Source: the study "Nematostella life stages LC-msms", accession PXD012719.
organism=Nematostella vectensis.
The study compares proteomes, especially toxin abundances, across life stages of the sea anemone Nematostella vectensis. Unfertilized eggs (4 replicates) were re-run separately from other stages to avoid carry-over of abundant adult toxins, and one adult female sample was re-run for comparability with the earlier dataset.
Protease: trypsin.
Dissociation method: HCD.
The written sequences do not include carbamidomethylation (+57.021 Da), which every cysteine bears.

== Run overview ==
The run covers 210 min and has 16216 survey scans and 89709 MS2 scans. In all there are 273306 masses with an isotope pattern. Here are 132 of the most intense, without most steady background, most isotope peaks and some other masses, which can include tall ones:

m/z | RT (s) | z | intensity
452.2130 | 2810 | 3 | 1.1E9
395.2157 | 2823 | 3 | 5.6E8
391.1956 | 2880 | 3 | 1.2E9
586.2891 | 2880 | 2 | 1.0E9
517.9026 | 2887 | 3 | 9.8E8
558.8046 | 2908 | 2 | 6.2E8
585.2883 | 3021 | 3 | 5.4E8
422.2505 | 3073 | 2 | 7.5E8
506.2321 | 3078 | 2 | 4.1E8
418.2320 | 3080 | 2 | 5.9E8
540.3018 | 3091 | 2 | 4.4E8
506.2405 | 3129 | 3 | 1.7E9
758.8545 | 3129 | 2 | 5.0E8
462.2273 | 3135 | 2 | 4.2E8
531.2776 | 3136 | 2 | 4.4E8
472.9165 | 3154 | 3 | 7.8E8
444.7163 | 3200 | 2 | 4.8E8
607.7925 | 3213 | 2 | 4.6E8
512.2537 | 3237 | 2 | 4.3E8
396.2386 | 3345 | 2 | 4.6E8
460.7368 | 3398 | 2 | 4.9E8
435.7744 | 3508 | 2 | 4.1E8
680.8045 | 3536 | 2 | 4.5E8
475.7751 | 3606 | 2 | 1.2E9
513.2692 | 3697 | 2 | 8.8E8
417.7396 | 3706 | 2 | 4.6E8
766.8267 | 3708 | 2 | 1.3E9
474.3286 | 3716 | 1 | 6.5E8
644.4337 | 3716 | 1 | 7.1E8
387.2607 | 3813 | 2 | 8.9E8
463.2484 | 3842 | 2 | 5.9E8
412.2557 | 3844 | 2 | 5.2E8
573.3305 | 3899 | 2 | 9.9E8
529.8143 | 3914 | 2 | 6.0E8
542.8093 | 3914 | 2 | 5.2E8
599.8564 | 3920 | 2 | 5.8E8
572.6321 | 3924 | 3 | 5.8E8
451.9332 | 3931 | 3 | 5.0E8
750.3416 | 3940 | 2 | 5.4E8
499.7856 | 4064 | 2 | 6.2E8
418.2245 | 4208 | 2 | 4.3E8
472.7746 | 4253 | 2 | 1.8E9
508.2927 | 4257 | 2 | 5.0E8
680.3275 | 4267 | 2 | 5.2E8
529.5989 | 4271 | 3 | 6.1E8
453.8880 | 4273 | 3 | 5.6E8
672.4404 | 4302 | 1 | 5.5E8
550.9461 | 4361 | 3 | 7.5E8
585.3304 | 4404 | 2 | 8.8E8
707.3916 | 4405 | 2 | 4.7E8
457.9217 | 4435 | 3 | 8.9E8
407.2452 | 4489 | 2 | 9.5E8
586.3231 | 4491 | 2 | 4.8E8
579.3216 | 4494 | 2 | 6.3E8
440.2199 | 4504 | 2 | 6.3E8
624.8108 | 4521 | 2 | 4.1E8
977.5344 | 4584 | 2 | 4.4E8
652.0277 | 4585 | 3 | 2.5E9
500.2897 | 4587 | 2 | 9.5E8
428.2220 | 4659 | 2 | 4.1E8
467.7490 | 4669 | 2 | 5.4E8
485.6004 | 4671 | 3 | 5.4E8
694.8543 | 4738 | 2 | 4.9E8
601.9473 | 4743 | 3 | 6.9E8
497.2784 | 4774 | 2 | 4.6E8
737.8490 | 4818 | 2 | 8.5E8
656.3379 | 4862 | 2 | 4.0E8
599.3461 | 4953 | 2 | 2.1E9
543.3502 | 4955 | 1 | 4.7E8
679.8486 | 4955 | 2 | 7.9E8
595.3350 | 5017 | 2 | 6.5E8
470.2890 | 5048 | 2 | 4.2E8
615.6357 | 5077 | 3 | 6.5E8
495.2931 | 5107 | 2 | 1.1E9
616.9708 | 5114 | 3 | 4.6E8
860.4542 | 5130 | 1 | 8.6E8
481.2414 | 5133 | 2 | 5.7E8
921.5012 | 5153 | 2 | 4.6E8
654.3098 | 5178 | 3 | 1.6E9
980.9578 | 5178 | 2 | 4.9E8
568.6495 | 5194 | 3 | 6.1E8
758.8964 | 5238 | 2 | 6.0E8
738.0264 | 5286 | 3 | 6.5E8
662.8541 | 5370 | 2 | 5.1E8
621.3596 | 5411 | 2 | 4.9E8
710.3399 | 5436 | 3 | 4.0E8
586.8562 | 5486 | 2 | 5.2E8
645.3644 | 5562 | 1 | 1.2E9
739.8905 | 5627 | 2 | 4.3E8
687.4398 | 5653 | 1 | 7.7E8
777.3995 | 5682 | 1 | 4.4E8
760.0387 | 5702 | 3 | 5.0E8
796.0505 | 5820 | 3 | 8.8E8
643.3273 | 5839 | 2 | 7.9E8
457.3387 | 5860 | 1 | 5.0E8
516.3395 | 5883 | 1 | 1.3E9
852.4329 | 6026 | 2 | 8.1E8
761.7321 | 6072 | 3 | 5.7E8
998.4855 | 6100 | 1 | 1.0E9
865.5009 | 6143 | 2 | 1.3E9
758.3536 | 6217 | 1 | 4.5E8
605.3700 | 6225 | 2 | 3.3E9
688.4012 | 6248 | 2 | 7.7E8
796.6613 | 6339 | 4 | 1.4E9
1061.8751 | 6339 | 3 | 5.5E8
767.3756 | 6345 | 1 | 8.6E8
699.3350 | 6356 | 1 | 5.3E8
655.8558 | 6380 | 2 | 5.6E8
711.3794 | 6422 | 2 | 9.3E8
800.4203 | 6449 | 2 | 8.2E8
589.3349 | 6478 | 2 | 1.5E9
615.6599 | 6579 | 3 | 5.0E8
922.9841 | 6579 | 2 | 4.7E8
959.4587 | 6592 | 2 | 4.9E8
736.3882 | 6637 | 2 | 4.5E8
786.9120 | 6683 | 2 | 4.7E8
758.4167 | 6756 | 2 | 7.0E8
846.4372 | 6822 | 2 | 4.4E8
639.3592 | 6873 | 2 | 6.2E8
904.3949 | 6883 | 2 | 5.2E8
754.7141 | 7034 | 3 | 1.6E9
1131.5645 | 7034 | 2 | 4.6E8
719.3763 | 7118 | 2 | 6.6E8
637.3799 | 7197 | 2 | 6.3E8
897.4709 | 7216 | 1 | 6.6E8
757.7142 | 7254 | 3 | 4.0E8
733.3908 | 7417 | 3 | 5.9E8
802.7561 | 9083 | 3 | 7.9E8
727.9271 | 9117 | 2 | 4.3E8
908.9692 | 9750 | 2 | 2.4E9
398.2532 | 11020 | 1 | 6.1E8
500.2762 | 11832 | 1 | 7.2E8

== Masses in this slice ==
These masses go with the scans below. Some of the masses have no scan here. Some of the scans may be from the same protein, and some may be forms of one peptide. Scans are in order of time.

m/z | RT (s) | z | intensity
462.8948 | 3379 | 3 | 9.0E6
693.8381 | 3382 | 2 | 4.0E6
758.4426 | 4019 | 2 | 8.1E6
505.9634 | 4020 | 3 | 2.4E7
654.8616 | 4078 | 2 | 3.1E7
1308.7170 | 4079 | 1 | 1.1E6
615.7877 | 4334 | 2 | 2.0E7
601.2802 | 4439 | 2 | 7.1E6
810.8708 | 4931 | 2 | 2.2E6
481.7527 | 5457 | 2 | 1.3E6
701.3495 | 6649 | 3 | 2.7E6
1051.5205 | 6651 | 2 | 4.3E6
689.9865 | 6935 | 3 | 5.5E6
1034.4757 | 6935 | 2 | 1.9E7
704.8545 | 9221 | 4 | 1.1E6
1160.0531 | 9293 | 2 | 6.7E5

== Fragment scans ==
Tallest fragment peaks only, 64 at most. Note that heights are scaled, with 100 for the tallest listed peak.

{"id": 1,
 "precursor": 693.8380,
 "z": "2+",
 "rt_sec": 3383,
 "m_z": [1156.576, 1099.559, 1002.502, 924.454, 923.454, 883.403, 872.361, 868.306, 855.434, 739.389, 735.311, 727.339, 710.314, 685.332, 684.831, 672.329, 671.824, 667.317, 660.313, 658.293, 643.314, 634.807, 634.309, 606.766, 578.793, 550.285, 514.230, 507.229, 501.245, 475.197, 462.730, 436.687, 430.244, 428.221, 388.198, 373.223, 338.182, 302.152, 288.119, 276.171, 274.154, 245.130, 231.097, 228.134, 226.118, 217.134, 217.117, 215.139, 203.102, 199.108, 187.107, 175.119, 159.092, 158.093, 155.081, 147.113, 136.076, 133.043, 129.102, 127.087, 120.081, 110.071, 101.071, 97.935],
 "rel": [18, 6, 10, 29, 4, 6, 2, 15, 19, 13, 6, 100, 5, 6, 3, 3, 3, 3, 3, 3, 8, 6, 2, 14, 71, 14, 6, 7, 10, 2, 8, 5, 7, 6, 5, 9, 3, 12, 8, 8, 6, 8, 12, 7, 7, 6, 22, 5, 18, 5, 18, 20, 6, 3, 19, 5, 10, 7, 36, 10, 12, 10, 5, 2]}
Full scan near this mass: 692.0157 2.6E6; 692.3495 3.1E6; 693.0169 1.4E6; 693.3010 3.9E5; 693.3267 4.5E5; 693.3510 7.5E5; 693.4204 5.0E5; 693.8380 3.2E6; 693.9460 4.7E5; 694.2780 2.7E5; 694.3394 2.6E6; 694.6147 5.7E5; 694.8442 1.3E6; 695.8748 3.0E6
What each peak is:
y1	175.119
y2	338.182
y3	501.245
y5	727.339
y6	855.434
y6++	428.221
y7	1002.502
y8	1099.559
y8++	550.285
y9	1156.576
y9++	578.793
y10++	643.314
b2	231.097
b3	288.119
y1-NH3	158.093
y5-NH3	710.314
y10-H2O++	634.309
b5-H2O	514.230
a2	203.102
precursor-H2O++	684.831
internal-GP-CO	127.087
internal-GP	155.081
internal-PF-CO	217.134
internal-PF	245.130
internal-FK	276.171
internal-GPF	302.152
internal-PFK	373.223
internal-GPFK	430.244
F immonium	120.081
Y immonium	136.076
Leading candidate: TEGPFKPEYYR [99%]
From: Adenosylhomocysteinase (NEMVEDRAFT_v1g234207, A7RME1)

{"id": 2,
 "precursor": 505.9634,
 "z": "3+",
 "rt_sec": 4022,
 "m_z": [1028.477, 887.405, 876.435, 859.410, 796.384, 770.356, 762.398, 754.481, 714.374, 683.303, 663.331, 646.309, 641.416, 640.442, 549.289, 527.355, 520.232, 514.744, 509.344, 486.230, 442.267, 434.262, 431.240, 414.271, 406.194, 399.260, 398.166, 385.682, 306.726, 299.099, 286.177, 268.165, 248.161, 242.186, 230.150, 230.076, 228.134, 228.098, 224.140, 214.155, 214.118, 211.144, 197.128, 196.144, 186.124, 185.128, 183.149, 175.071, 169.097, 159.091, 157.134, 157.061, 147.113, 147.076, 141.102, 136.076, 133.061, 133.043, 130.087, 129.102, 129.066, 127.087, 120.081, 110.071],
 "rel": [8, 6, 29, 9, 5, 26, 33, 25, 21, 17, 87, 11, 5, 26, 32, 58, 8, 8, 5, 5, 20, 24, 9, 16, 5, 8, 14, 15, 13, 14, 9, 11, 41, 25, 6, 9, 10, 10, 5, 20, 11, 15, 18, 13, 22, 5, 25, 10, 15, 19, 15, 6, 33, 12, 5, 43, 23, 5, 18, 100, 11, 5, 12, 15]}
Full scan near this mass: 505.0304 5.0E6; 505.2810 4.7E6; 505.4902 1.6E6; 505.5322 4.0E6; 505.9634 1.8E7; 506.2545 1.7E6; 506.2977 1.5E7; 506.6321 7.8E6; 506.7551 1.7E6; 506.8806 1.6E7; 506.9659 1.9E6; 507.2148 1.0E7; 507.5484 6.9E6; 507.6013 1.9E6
What each peak is:
y1	147.113
y2	248.161
y4	434.262
y5	549.289
y6	663.331
y7	762.398
y8	876.435
b2	242.186
b5	527.355
b6	640.442
b7	754.481
y1-H2O	129.102
y1-NH3	130.087
y2-H2O	230.150
y6-NH3	646.309
y8-NH3	859.410
b5-H2O	509.344
internal-ITA-H2O	268.165
internal-ITA	286.177
internal-ITAI	399.260
internal-KITA	414.271
Leading candidate: LKITAINVNDSVTK [99%]
From: Adenosylhomocysteinase (NEMVEDRAFT_v1g234207, A7RME1)

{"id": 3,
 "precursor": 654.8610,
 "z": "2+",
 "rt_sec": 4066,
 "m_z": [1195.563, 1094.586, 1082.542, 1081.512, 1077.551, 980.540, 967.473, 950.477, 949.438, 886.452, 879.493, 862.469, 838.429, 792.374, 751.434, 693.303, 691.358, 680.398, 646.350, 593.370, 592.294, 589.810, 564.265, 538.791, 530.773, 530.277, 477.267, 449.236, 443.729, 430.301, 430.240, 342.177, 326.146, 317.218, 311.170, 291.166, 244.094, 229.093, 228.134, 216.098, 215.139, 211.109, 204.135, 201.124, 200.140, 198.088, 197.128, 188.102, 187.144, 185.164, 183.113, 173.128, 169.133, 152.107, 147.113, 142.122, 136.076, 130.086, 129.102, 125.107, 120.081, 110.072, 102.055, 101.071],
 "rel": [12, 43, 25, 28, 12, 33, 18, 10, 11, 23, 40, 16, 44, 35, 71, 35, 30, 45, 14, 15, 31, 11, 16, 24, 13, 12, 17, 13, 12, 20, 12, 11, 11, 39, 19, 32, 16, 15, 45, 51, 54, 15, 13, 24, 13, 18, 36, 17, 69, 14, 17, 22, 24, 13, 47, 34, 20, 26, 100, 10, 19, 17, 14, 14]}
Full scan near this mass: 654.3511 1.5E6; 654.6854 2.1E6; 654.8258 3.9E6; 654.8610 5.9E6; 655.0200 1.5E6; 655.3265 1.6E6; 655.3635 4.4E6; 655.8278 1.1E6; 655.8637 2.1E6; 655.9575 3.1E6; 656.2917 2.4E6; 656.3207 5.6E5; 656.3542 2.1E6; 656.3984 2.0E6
What each peak is:
y1	147.113
y3	317.218
y4	430.301
y5	593.370
y6	680.398
y7	751.434
y8	879.493
y9	980.540
y10	1094.586
b2	215.139
y1-H2O	129.102
y1-NH3	130.086
y8-NH3	862.469
y10-NH3	1077.551
y10-H2O++	538.791
y11-NH3++	589.810
b2-H2O	197.128
b3-H2O	311.170
a2	187.144
precursor-NH3++	646.350
internal-TN-CO	188.102
internal-TN-H2O	198.088
internal-TN	216.098
Q immonium	101.071
Y immonium	136.076
Leading candidate: LTNTQASYLGIK [99%]
From: Adenosylhomocysteinase (NEMVEDRAFT_v1g234207, A7RME1)

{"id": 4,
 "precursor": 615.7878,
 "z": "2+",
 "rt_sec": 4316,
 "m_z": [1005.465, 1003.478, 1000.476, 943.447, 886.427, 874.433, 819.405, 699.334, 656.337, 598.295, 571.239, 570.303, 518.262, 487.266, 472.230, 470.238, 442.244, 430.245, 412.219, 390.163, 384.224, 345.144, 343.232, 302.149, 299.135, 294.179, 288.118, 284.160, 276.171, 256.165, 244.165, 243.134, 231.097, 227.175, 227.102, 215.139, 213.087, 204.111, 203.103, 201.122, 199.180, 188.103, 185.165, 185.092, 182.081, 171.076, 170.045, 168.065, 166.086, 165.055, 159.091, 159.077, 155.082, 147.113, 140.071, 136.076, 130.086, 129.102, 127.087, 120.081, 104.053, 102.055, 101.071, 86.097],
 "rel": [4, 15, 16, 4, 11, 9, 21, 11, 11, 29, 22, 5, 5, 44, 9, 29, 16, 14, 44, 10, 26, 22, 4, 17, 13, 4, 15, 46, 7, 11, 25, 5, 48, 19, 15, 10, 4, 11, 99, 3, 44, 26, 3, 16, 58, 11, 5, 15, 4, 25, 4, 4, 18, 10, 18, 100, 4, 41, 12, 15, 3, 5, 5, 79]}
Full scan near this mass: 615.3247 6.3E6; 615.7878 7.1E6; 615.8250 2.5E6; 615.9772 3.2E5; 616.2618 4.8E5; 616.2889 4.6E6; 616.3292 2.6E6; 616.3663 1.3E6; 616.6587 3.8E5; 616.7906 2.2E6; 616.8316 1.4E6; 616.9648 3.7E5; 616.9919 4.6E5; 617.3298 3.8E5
Compared with scan 1, the neutral mass is about 156.10 Da lighter. Recurring here: that scan's b2 and b3. Moved by the same mass: that scan's y2 to 182.081 (y1 here), y3 to 345.144 (y2 here), y5 to 571.239 (y4 here), y6 to 699.334 (y5 here), y8 to 943.447 (y7 here).
What each peak is:
y1	182.081
y2	345.144
y4	571.239
y5	699.334
y7	943.447
y7++	472.230
y8	1000.476
b2	231.097
b3	288.118
b8	886.427
b2-H2O	213.087
a2	203.103
internal-GPF	302.149
internal-PEY	390.163
internal-GPFK	430.245
internal-KPEY	518.262
E immonium	102.055
F immonium	120.081
Y immonium	136.076
Leading candidate: TEGPFKPEYY [99%]
From: Adenosylhomocysteinase (NEMVEDRAFT_v1g234207, A7RME1)

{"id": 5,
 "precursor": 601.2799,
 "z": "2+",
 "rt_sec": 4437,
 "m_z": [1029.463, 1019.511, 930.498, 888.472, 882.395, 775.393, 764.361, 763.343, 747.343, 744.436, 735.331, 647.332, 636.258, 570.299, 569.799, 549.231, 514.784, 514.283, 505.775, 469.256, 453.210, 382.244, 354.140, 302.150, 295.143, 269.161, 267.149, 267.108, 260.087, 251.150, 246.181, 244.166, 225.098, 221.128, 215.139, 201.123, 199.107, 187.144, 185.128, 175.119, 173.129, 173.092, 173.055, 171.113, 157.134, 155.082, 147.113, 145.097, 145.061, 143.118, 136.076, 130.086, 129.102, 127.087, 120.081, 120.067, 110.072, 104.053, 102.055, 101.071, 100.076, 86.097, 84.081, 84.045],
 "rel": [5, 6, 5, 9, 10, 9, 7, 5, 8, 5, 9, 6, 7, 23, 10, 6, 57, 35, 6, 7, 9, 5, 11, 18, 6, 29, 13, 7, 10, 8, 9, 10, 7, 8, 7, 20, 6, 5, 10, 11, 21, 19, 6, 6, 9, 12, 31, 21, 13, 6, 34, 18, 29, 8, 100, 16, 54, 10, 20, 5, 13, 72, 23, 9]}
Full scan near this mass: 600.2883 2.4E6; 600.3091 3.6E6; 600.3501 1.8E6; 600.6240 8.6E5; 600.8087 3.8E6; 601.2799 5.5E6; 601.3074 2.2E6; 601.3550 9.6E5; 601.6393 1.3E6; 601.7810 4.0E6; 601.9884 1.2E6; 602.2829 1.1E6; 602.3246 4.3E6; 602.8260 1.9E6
What each peak is:
y1	120.067
y4	549.231
y5	636.258
y6	735.331
y7	882.395
y8	1029.463
b2	173.092
y1-H2O	102.055
b2-H2O	155.082
b3-H2O	302.150
a2	145.097
internal-SHE	354.140
internal-VSHE	453.210
E-H2O immonium	84.045
H immonium	110.072
F immonium	120.081
Y immonium	136.076
Leading candidate: ATFFVSHEYT [99%]
From: NodB homology domain-containing protein (NEMVEDRAFT_v1g140878, A7T0W4)

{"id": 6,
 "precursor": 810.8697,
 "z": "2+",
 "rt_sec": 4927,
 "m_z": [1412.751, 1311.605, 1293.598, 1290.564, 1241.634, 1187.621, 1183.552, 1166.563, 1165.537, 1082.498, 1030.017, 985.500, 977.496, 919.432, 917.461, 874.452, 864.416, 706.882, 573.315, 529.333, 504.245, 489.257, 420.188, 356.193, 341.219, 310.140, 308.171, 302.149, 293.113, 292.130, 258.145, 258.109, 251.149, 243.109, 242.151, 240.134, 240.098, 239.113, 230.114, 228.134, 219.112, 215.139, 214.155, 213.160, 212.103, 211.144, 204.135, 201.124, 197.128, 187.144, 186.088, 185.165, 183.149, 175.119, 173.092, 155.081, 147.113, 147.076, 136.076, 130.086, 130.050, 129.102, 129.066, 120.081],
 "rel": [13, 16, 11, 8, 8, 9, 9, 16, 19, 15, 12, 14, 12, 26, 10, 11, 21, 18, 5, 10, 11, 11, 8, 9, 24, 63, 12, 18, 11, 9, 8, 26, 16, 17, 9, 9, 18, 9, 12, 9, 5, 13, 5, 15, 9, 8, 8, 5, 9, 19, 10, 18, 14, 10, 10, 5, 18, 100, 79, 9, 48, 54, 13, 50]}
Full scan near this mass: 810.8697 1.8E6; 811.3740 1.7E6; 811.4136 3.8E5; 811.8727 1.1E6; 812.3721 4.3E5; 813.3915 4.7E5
What each peak is:
y1	147.076
y2	310.140
b2	173.092
b8	919.432
b9	1082.498
b10	1183.552
b11	1311.605
y1-H2O	129.066
y1-NH3	130.050
y2-H2O	292.130
y2-NH3	293.113
y3-H2O	420.188
b2-H2O	155.081
b3-H2O	302.149
b10-H2O	1165.537
b11-H2O	1293.598
internal-TQ-H2O	212.103
internal-TQ	230.114
F immonium	120.081
Y immonium	136.076
Leading candidate: ATFFVSHEYTQYQ [99%]
From: NodB homology domain-containing protein (NEMVEDRAFT_v1g140878, A7T0W4)

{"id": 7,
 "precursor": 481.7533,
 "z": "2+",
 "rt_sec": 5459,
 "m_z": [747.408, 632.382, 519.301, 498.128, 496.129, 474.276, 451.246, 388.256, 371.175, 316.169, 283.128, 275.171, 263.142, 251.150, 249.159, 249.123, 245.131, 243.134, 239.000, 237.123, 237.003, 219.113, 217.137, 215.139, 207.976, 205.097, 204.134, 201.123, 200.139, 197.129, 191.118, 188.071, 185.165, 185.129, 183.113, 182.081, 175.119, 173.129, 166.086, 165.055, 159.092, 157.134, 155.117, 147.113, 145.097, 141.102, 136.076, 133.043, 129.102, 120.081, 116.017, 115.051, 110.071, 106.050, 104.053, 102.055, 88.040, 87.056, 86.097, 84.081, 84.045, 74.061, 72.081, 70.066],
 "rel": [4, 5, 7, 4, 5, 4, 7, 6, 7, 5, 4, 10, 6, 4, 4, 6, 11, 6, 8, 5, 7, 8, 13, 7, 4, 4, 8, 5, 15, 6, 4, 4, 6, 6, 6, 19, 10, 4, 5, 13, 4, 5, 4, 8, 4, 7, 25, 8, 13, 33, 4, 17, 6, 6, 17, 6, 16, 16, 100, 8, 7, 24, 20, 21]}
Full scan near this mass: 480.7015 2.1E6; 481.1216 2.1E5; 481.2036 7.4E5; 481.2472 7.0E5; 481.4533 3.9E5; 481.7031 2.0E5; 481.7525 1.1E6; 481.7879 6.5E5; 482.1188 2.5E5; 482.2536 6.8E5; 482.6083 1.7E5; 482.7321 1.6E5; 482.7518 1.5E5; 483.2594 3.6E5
What each peak is:
y1	147.113
y2	204.134
y3	275.171
y4	388.256
y5	519.301
y6	632.382
y7	747.408
b1	115.051
y1-H2O	129.102
a1	87.056
internal-MLA	316.169
T immonium	74.061
K-NH3 immonium	84.081
L/I immonium	86.097
D immonium	88.040
M immonium	104.053
Leading candidate: [Carbamyl]-ATDIMLAGK [70%] / none of these [30%]
From: Adenosylhomocysteinase (NEMVEDRAFT_v1g234207, A7RME1), if the peptide is right

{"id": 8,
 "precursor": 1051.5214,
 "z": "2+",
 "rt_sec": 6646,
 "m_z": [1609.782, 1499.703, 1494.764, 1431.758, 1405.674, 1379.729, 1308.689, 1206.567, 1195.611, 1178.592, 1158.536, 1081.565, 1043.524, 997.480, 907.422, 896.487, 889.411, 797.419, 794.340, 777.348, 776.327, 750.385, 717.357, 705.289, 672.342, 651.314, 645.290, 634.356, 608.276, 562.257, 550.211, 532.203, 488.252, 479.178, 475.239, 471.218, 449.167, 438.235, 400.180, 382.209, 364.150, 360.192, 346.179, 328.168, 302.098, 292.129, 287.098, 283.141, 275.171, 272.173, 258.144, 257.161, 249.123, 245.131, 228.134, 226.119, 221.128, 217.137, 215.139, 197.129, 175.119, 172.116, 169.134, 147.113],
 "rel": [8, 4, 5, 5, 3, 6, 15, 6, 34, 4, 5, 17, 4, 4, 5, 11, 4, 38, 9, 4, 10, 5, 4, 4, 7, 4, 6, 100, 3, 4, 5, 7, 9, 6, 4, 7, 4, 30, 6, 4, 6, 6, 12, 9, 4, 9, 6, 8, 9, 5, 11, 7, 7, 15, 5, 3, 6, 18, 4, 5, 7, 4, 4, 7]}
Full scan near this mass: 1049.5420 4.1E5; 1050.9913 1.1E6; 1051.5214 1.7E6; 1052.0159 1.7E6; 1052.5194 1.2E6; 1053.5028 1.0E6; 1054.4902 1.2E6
What each peak is:
y1	147.113
y2	275.171
y3	438.235
y5	634.356
y6	797.419
y7	896.487
y9	1081.565
y10	1195.611
y11	1308.689
y12	1379.729
y13	1494.764
y14	1609.782
b2	245.131
b3	346.179
b5	608.276
b7	794.340
b8	907.422
y2-H2O	257.161
y2-NH3	258.144
y10-NH3	1178.592
b3-H2O	328.168
b4-H2O	475.239
b6-H2O	705.289
b7-H2O	776.327
b8-H2O	889.411
a2	217.137
internal-PV-CO	169.134
internal-PV	197.129
internal-LT	215.139
internal-TF-CO	221.128
internal-IN	228.134
internal-TF	249.123
internal-YQ	292.129
internal-DDA	302.098
internal-VYP	360.192
internal-TFD	364.150
internal-FDDA	449.167
internal-TFDD	479.178
internal-QVYP	488.252
Leading candidate: MLTFDDAINGQVYPVYQK [99%]
From: NodB homology domain-containing protein (NEMVEDRAFT_v1g140878, A7T0W4)

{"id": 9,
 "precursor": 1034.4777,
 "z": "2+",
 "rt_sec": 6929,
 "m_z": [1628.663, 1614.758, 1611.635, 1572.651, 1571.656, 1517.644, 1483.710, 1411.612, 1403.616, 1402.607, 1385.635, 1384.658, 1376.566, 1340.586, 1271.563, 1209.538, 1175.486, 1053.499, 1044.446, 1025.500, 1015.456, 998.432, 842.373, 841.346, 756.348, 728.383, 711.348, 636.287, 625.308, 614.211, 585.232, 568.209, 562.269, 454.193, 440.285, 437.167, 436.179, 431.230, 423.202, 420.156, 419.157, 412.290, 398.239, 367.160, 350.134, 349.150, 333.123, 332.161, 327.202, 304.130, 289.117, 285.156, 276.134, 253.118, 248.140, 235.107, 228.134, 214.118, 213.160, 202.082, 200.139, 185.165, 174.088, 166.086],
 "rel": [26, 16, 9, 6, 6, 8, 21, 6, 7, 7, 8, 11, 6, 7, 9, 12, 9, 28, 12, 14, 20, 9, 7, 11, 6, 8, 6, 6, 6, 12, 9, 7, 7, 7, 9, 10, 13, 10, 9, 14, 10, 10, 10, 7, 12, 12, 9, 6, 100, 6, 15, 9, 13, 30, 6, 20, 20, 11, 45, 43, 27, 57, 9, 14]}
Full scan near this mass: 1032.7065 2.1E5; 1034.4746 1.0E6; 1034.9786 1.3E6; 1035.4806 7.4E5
What each peak is:
y1	166.086
y2	253.118
y3	367.160
y4	454.193
y5	585.232
y9	1015.456
y11	1209.538
y12	1340.586
y13	1411.612
y14	1571.656
y15	1628.663
b2	213.160
b3	327.202
b4	440.285
b7	728.383
b10	1053.499
b13	1384.658
b14	1483.710
b15	1614.758
y2-H2O	235.107
y3-H2O	349.150
y3-NH3	350.134
y4-H2O	436.179
y4-NH3	437.167
y5-NH3	568.209
y9-NH3	998.432
y15-NH3	1611.635
b7-NH3	711.348
a2	185.165
a4	412.290
a10	1025.500
internal-SN-CO	174.088
internal-NL-CO	200.139
internal-SN	202.082
internal-VN	214.118
internal-NL	228.134
internal-NLG	285.156
internal-PSF	332.161
internal-MSN	333.123
internal-MSNS	420.156
internal-PSFV	431.230
internal-PSFVM	562.269
y14 isotope	1572.651
Leading candidate: LVNLGCAMGHPSFVMSNSF [99%]
From: Adenosylhomocysteinase (NEMVEDRAFT_v1g234207, A7RME1)

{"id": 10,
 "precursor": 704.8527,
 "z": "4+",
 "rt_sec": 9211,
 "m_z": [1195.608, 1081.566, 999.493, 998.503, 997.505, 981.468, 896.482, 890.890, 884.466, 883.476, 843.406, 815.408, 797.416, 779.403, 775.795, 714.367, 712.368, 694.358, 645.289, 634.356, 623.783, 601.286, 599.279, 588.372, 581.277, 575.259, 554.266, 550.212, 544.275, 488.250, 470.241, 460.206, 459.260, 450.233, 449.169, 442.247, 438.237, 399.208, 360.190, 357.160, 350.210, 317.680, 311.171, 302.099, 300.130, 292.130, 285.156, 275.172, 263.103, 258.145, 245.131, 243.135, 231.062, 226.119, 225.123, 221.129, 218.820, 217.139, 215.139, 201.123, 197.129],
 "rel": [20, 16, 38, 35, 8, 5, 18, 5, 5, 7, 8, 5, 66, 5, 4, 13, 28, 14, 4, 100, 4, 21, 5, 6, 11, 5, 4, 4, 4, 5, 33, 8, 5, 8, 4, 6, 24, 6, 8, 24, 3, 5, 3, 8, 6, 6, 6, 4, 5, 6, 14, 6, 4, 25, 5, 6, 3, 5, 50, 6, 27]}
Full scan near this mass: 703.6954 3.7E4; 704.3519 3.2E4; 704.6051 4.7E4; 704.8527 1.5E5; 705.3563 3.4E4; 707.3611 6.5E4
What each peak is:
y2	275.172
y3	438.237
y5	634.356
y5++	317.680
y6	797.416
y6++	399.208
y7	896.482
y9	1081.566
y10	1195.608
b2	243.135
b5	599.279
b6	712.368
b7	843.406
y2-NH3	258.145
b2-H2O	225.123
b4-H2O	450.233
b5-H2O	581.277
b6-H2O	694.358
a2	215.139
a7	815.408
internal-PV	197.129
internal-MI-CO	217.139
internal-PQ	226.119
internal-DD	231.062
internal-MI	245.131
internal-FD	263.103
internal-ING	285.156
internal-YQ	292.130
internal-NGQ	300.130
internal-DDA	302.099
internal-PQM	357.160
internal-VYP	360.190
internal-FDDA	449.169
internal-IMLT	459.260
internal-IPQM	470.241
internal-QVYP	488.250
internal-PQMIM	601.286
internal-PQMIML	714.367
Leading candidate: EIPQMIMLTFDDAINGQVYPVYQK as its M+3 isotope [85%] / EIPQMIMLTFDDAIN[Deamidated]GQVYPVYQK as its M+2 isotope [5%]
From: NodB homology domain-containing protein (NEMVEDRAFT_v1g140878, A7T0W4)

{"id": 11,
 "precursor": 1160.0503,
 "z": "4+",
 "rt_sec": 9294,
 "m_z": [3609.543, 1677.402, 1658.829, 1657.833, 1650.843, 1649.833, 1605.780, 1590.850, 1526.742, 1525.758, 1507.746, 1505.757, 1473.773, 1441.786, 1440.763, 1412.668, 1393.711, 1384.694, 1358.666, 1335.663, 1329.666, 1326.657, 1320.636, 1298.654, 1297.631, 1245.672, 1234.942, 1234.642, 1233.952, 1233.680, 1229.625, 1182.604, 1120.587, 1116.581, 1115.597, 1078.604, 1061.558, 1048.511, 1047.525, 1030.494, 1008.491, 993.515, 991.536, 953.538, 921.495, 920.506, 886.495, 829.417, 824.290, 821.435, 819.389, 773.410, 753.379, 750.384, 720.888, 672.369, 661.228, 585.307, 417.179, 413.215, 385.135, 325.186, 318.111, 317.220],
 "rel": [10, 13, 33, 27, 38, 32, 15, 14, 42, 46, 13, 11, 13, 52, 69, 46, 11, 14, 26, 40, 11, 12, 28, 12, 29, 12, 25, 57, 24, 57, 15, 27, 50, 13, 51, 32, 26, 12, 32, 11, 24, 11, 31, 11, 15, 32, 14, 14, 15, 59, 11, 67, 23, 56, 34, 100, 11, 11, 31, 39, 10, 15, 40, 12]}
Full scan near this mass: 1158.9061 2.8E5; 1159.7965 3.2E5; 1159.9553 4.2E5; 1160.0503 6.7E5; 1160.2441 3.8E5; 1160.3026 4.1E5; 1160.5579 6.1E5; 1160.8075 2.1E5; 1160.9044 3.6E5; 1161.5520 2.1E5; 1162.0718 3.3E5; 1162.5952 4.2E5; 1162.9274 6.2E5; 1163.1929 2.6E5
What each peak is:
y3	413.215
y8	953.538
y11	1182.604
y12	1297.631
y13	1412.668
y19++	1047.525
y25++	1384.694
b6	661.228
b7	824.290
y14-H2O	1507.746
y24-NH3++	1326.657
b4-H2O	385.135
Leading candidate: GETDEEYIWCIEQTLVFKDGQPLNMILDDGGDLTNLVHEK as its M+2 isotope [50%] / GETDEEYIWCIEQ[Deamidated]TLVFKDGQPLNMILDDGGDLTNLVHEK as its M+1 isotope [25%] / GETDEEYIWCIEQTLVFKDGQ[Deamidated]PLNMILDDGGDLTNLVHEK as its M+1 isotope [10%]
From: Adenosylhomocysteinase (NEMVEDRAFT_v1g234207, A7RME1)

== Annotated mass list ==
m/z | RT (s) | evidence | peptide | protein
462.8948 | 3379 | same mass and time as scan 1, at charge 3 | TEGPFKPEYYR | Adenosylhomocysteinase (A7RME1)
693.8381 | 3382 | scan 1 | TEGPFKPEYYR | Adenosylhomocysteinase (A7RME1)
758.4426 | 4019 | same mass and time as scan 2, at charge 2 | LKITAINVNDSVTK | Adenosylhomocysteinase (A7RME1)
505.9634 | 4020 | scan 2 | LKITAINVNDSVTK | Adenosylhomocysteinase (A7RME1)
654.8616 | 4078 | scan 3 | LTNTQASYLGIK | Adenosylhomocysteinase (A7RME1)
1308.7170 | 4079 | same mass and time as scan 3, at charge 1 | LTNTQASYLGIK | Adenosylhomocysteinase (A7RME1)
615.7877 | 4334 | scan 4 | TEGPFKPEYY | Adenosylhomocysteinase (A7RME1)
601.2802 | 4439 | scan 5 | ATFFVSHEYT | NodB homology domain-containing protein (A7T0W4)
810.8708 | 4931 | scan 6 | ATFFVSHEYTQYQ | NodB homology domain-containing protein (A7T0W4)
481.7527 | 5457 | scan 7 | [Carbamyl]-ATDIMLAGK (uncertain) | Adenosylhomocysteinase (A7RME1), if the peptide is right
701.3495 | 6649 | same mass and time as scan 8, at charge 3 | MLTFDDAINGQVYPVYQK | NodB homology domain-containing protein (A7T0W4)
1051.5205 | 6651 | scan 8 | MLTFDDAINGQVYPVYQK | NodB homology domain-containing protein (A7T0W4)
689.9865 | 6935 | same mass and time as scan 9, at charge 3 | LVNLGCAMGHPSFVMSNSF | Adenosylhomocysteinase (A7RME1)
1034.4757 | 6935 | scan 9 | LVNLGCAMGHPSFVMSNSF | Adenosylhomocysteinase (A7RME1)
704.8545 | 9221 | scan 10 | EIPQMIMLTFDDAINGQVYPVYQK as its M+3 isotope | NodB homology domain-containing protein (A7T0W4)
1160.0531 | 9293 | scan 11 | GETDEEYIWCIEQTLVFKDGQPLNMILDDGGDLTNLVHEK as its M+2 isotope (uncertain) | Adenosylhomocysteinase (A7RME1)

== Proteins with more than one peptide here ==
- Scans 1, 2, 3, 4, 9 and 11: 6 peptides of Adenosylhomocysteinase (NEMVEDRAFT_v1g234207, A7RME1). These scans cover residues 106-145, 176-189, 346-364 and 411-433 of its 434 residues. Scan 7 may belong here too.
- Scans 5, 6, 8 and 10: 4 peptides of NodB homology domain-containing protein (NEMVEDRAFT_v1g140878, A7T0W4). These scans cover residues 29-52 and 67-79 of its 355 residues.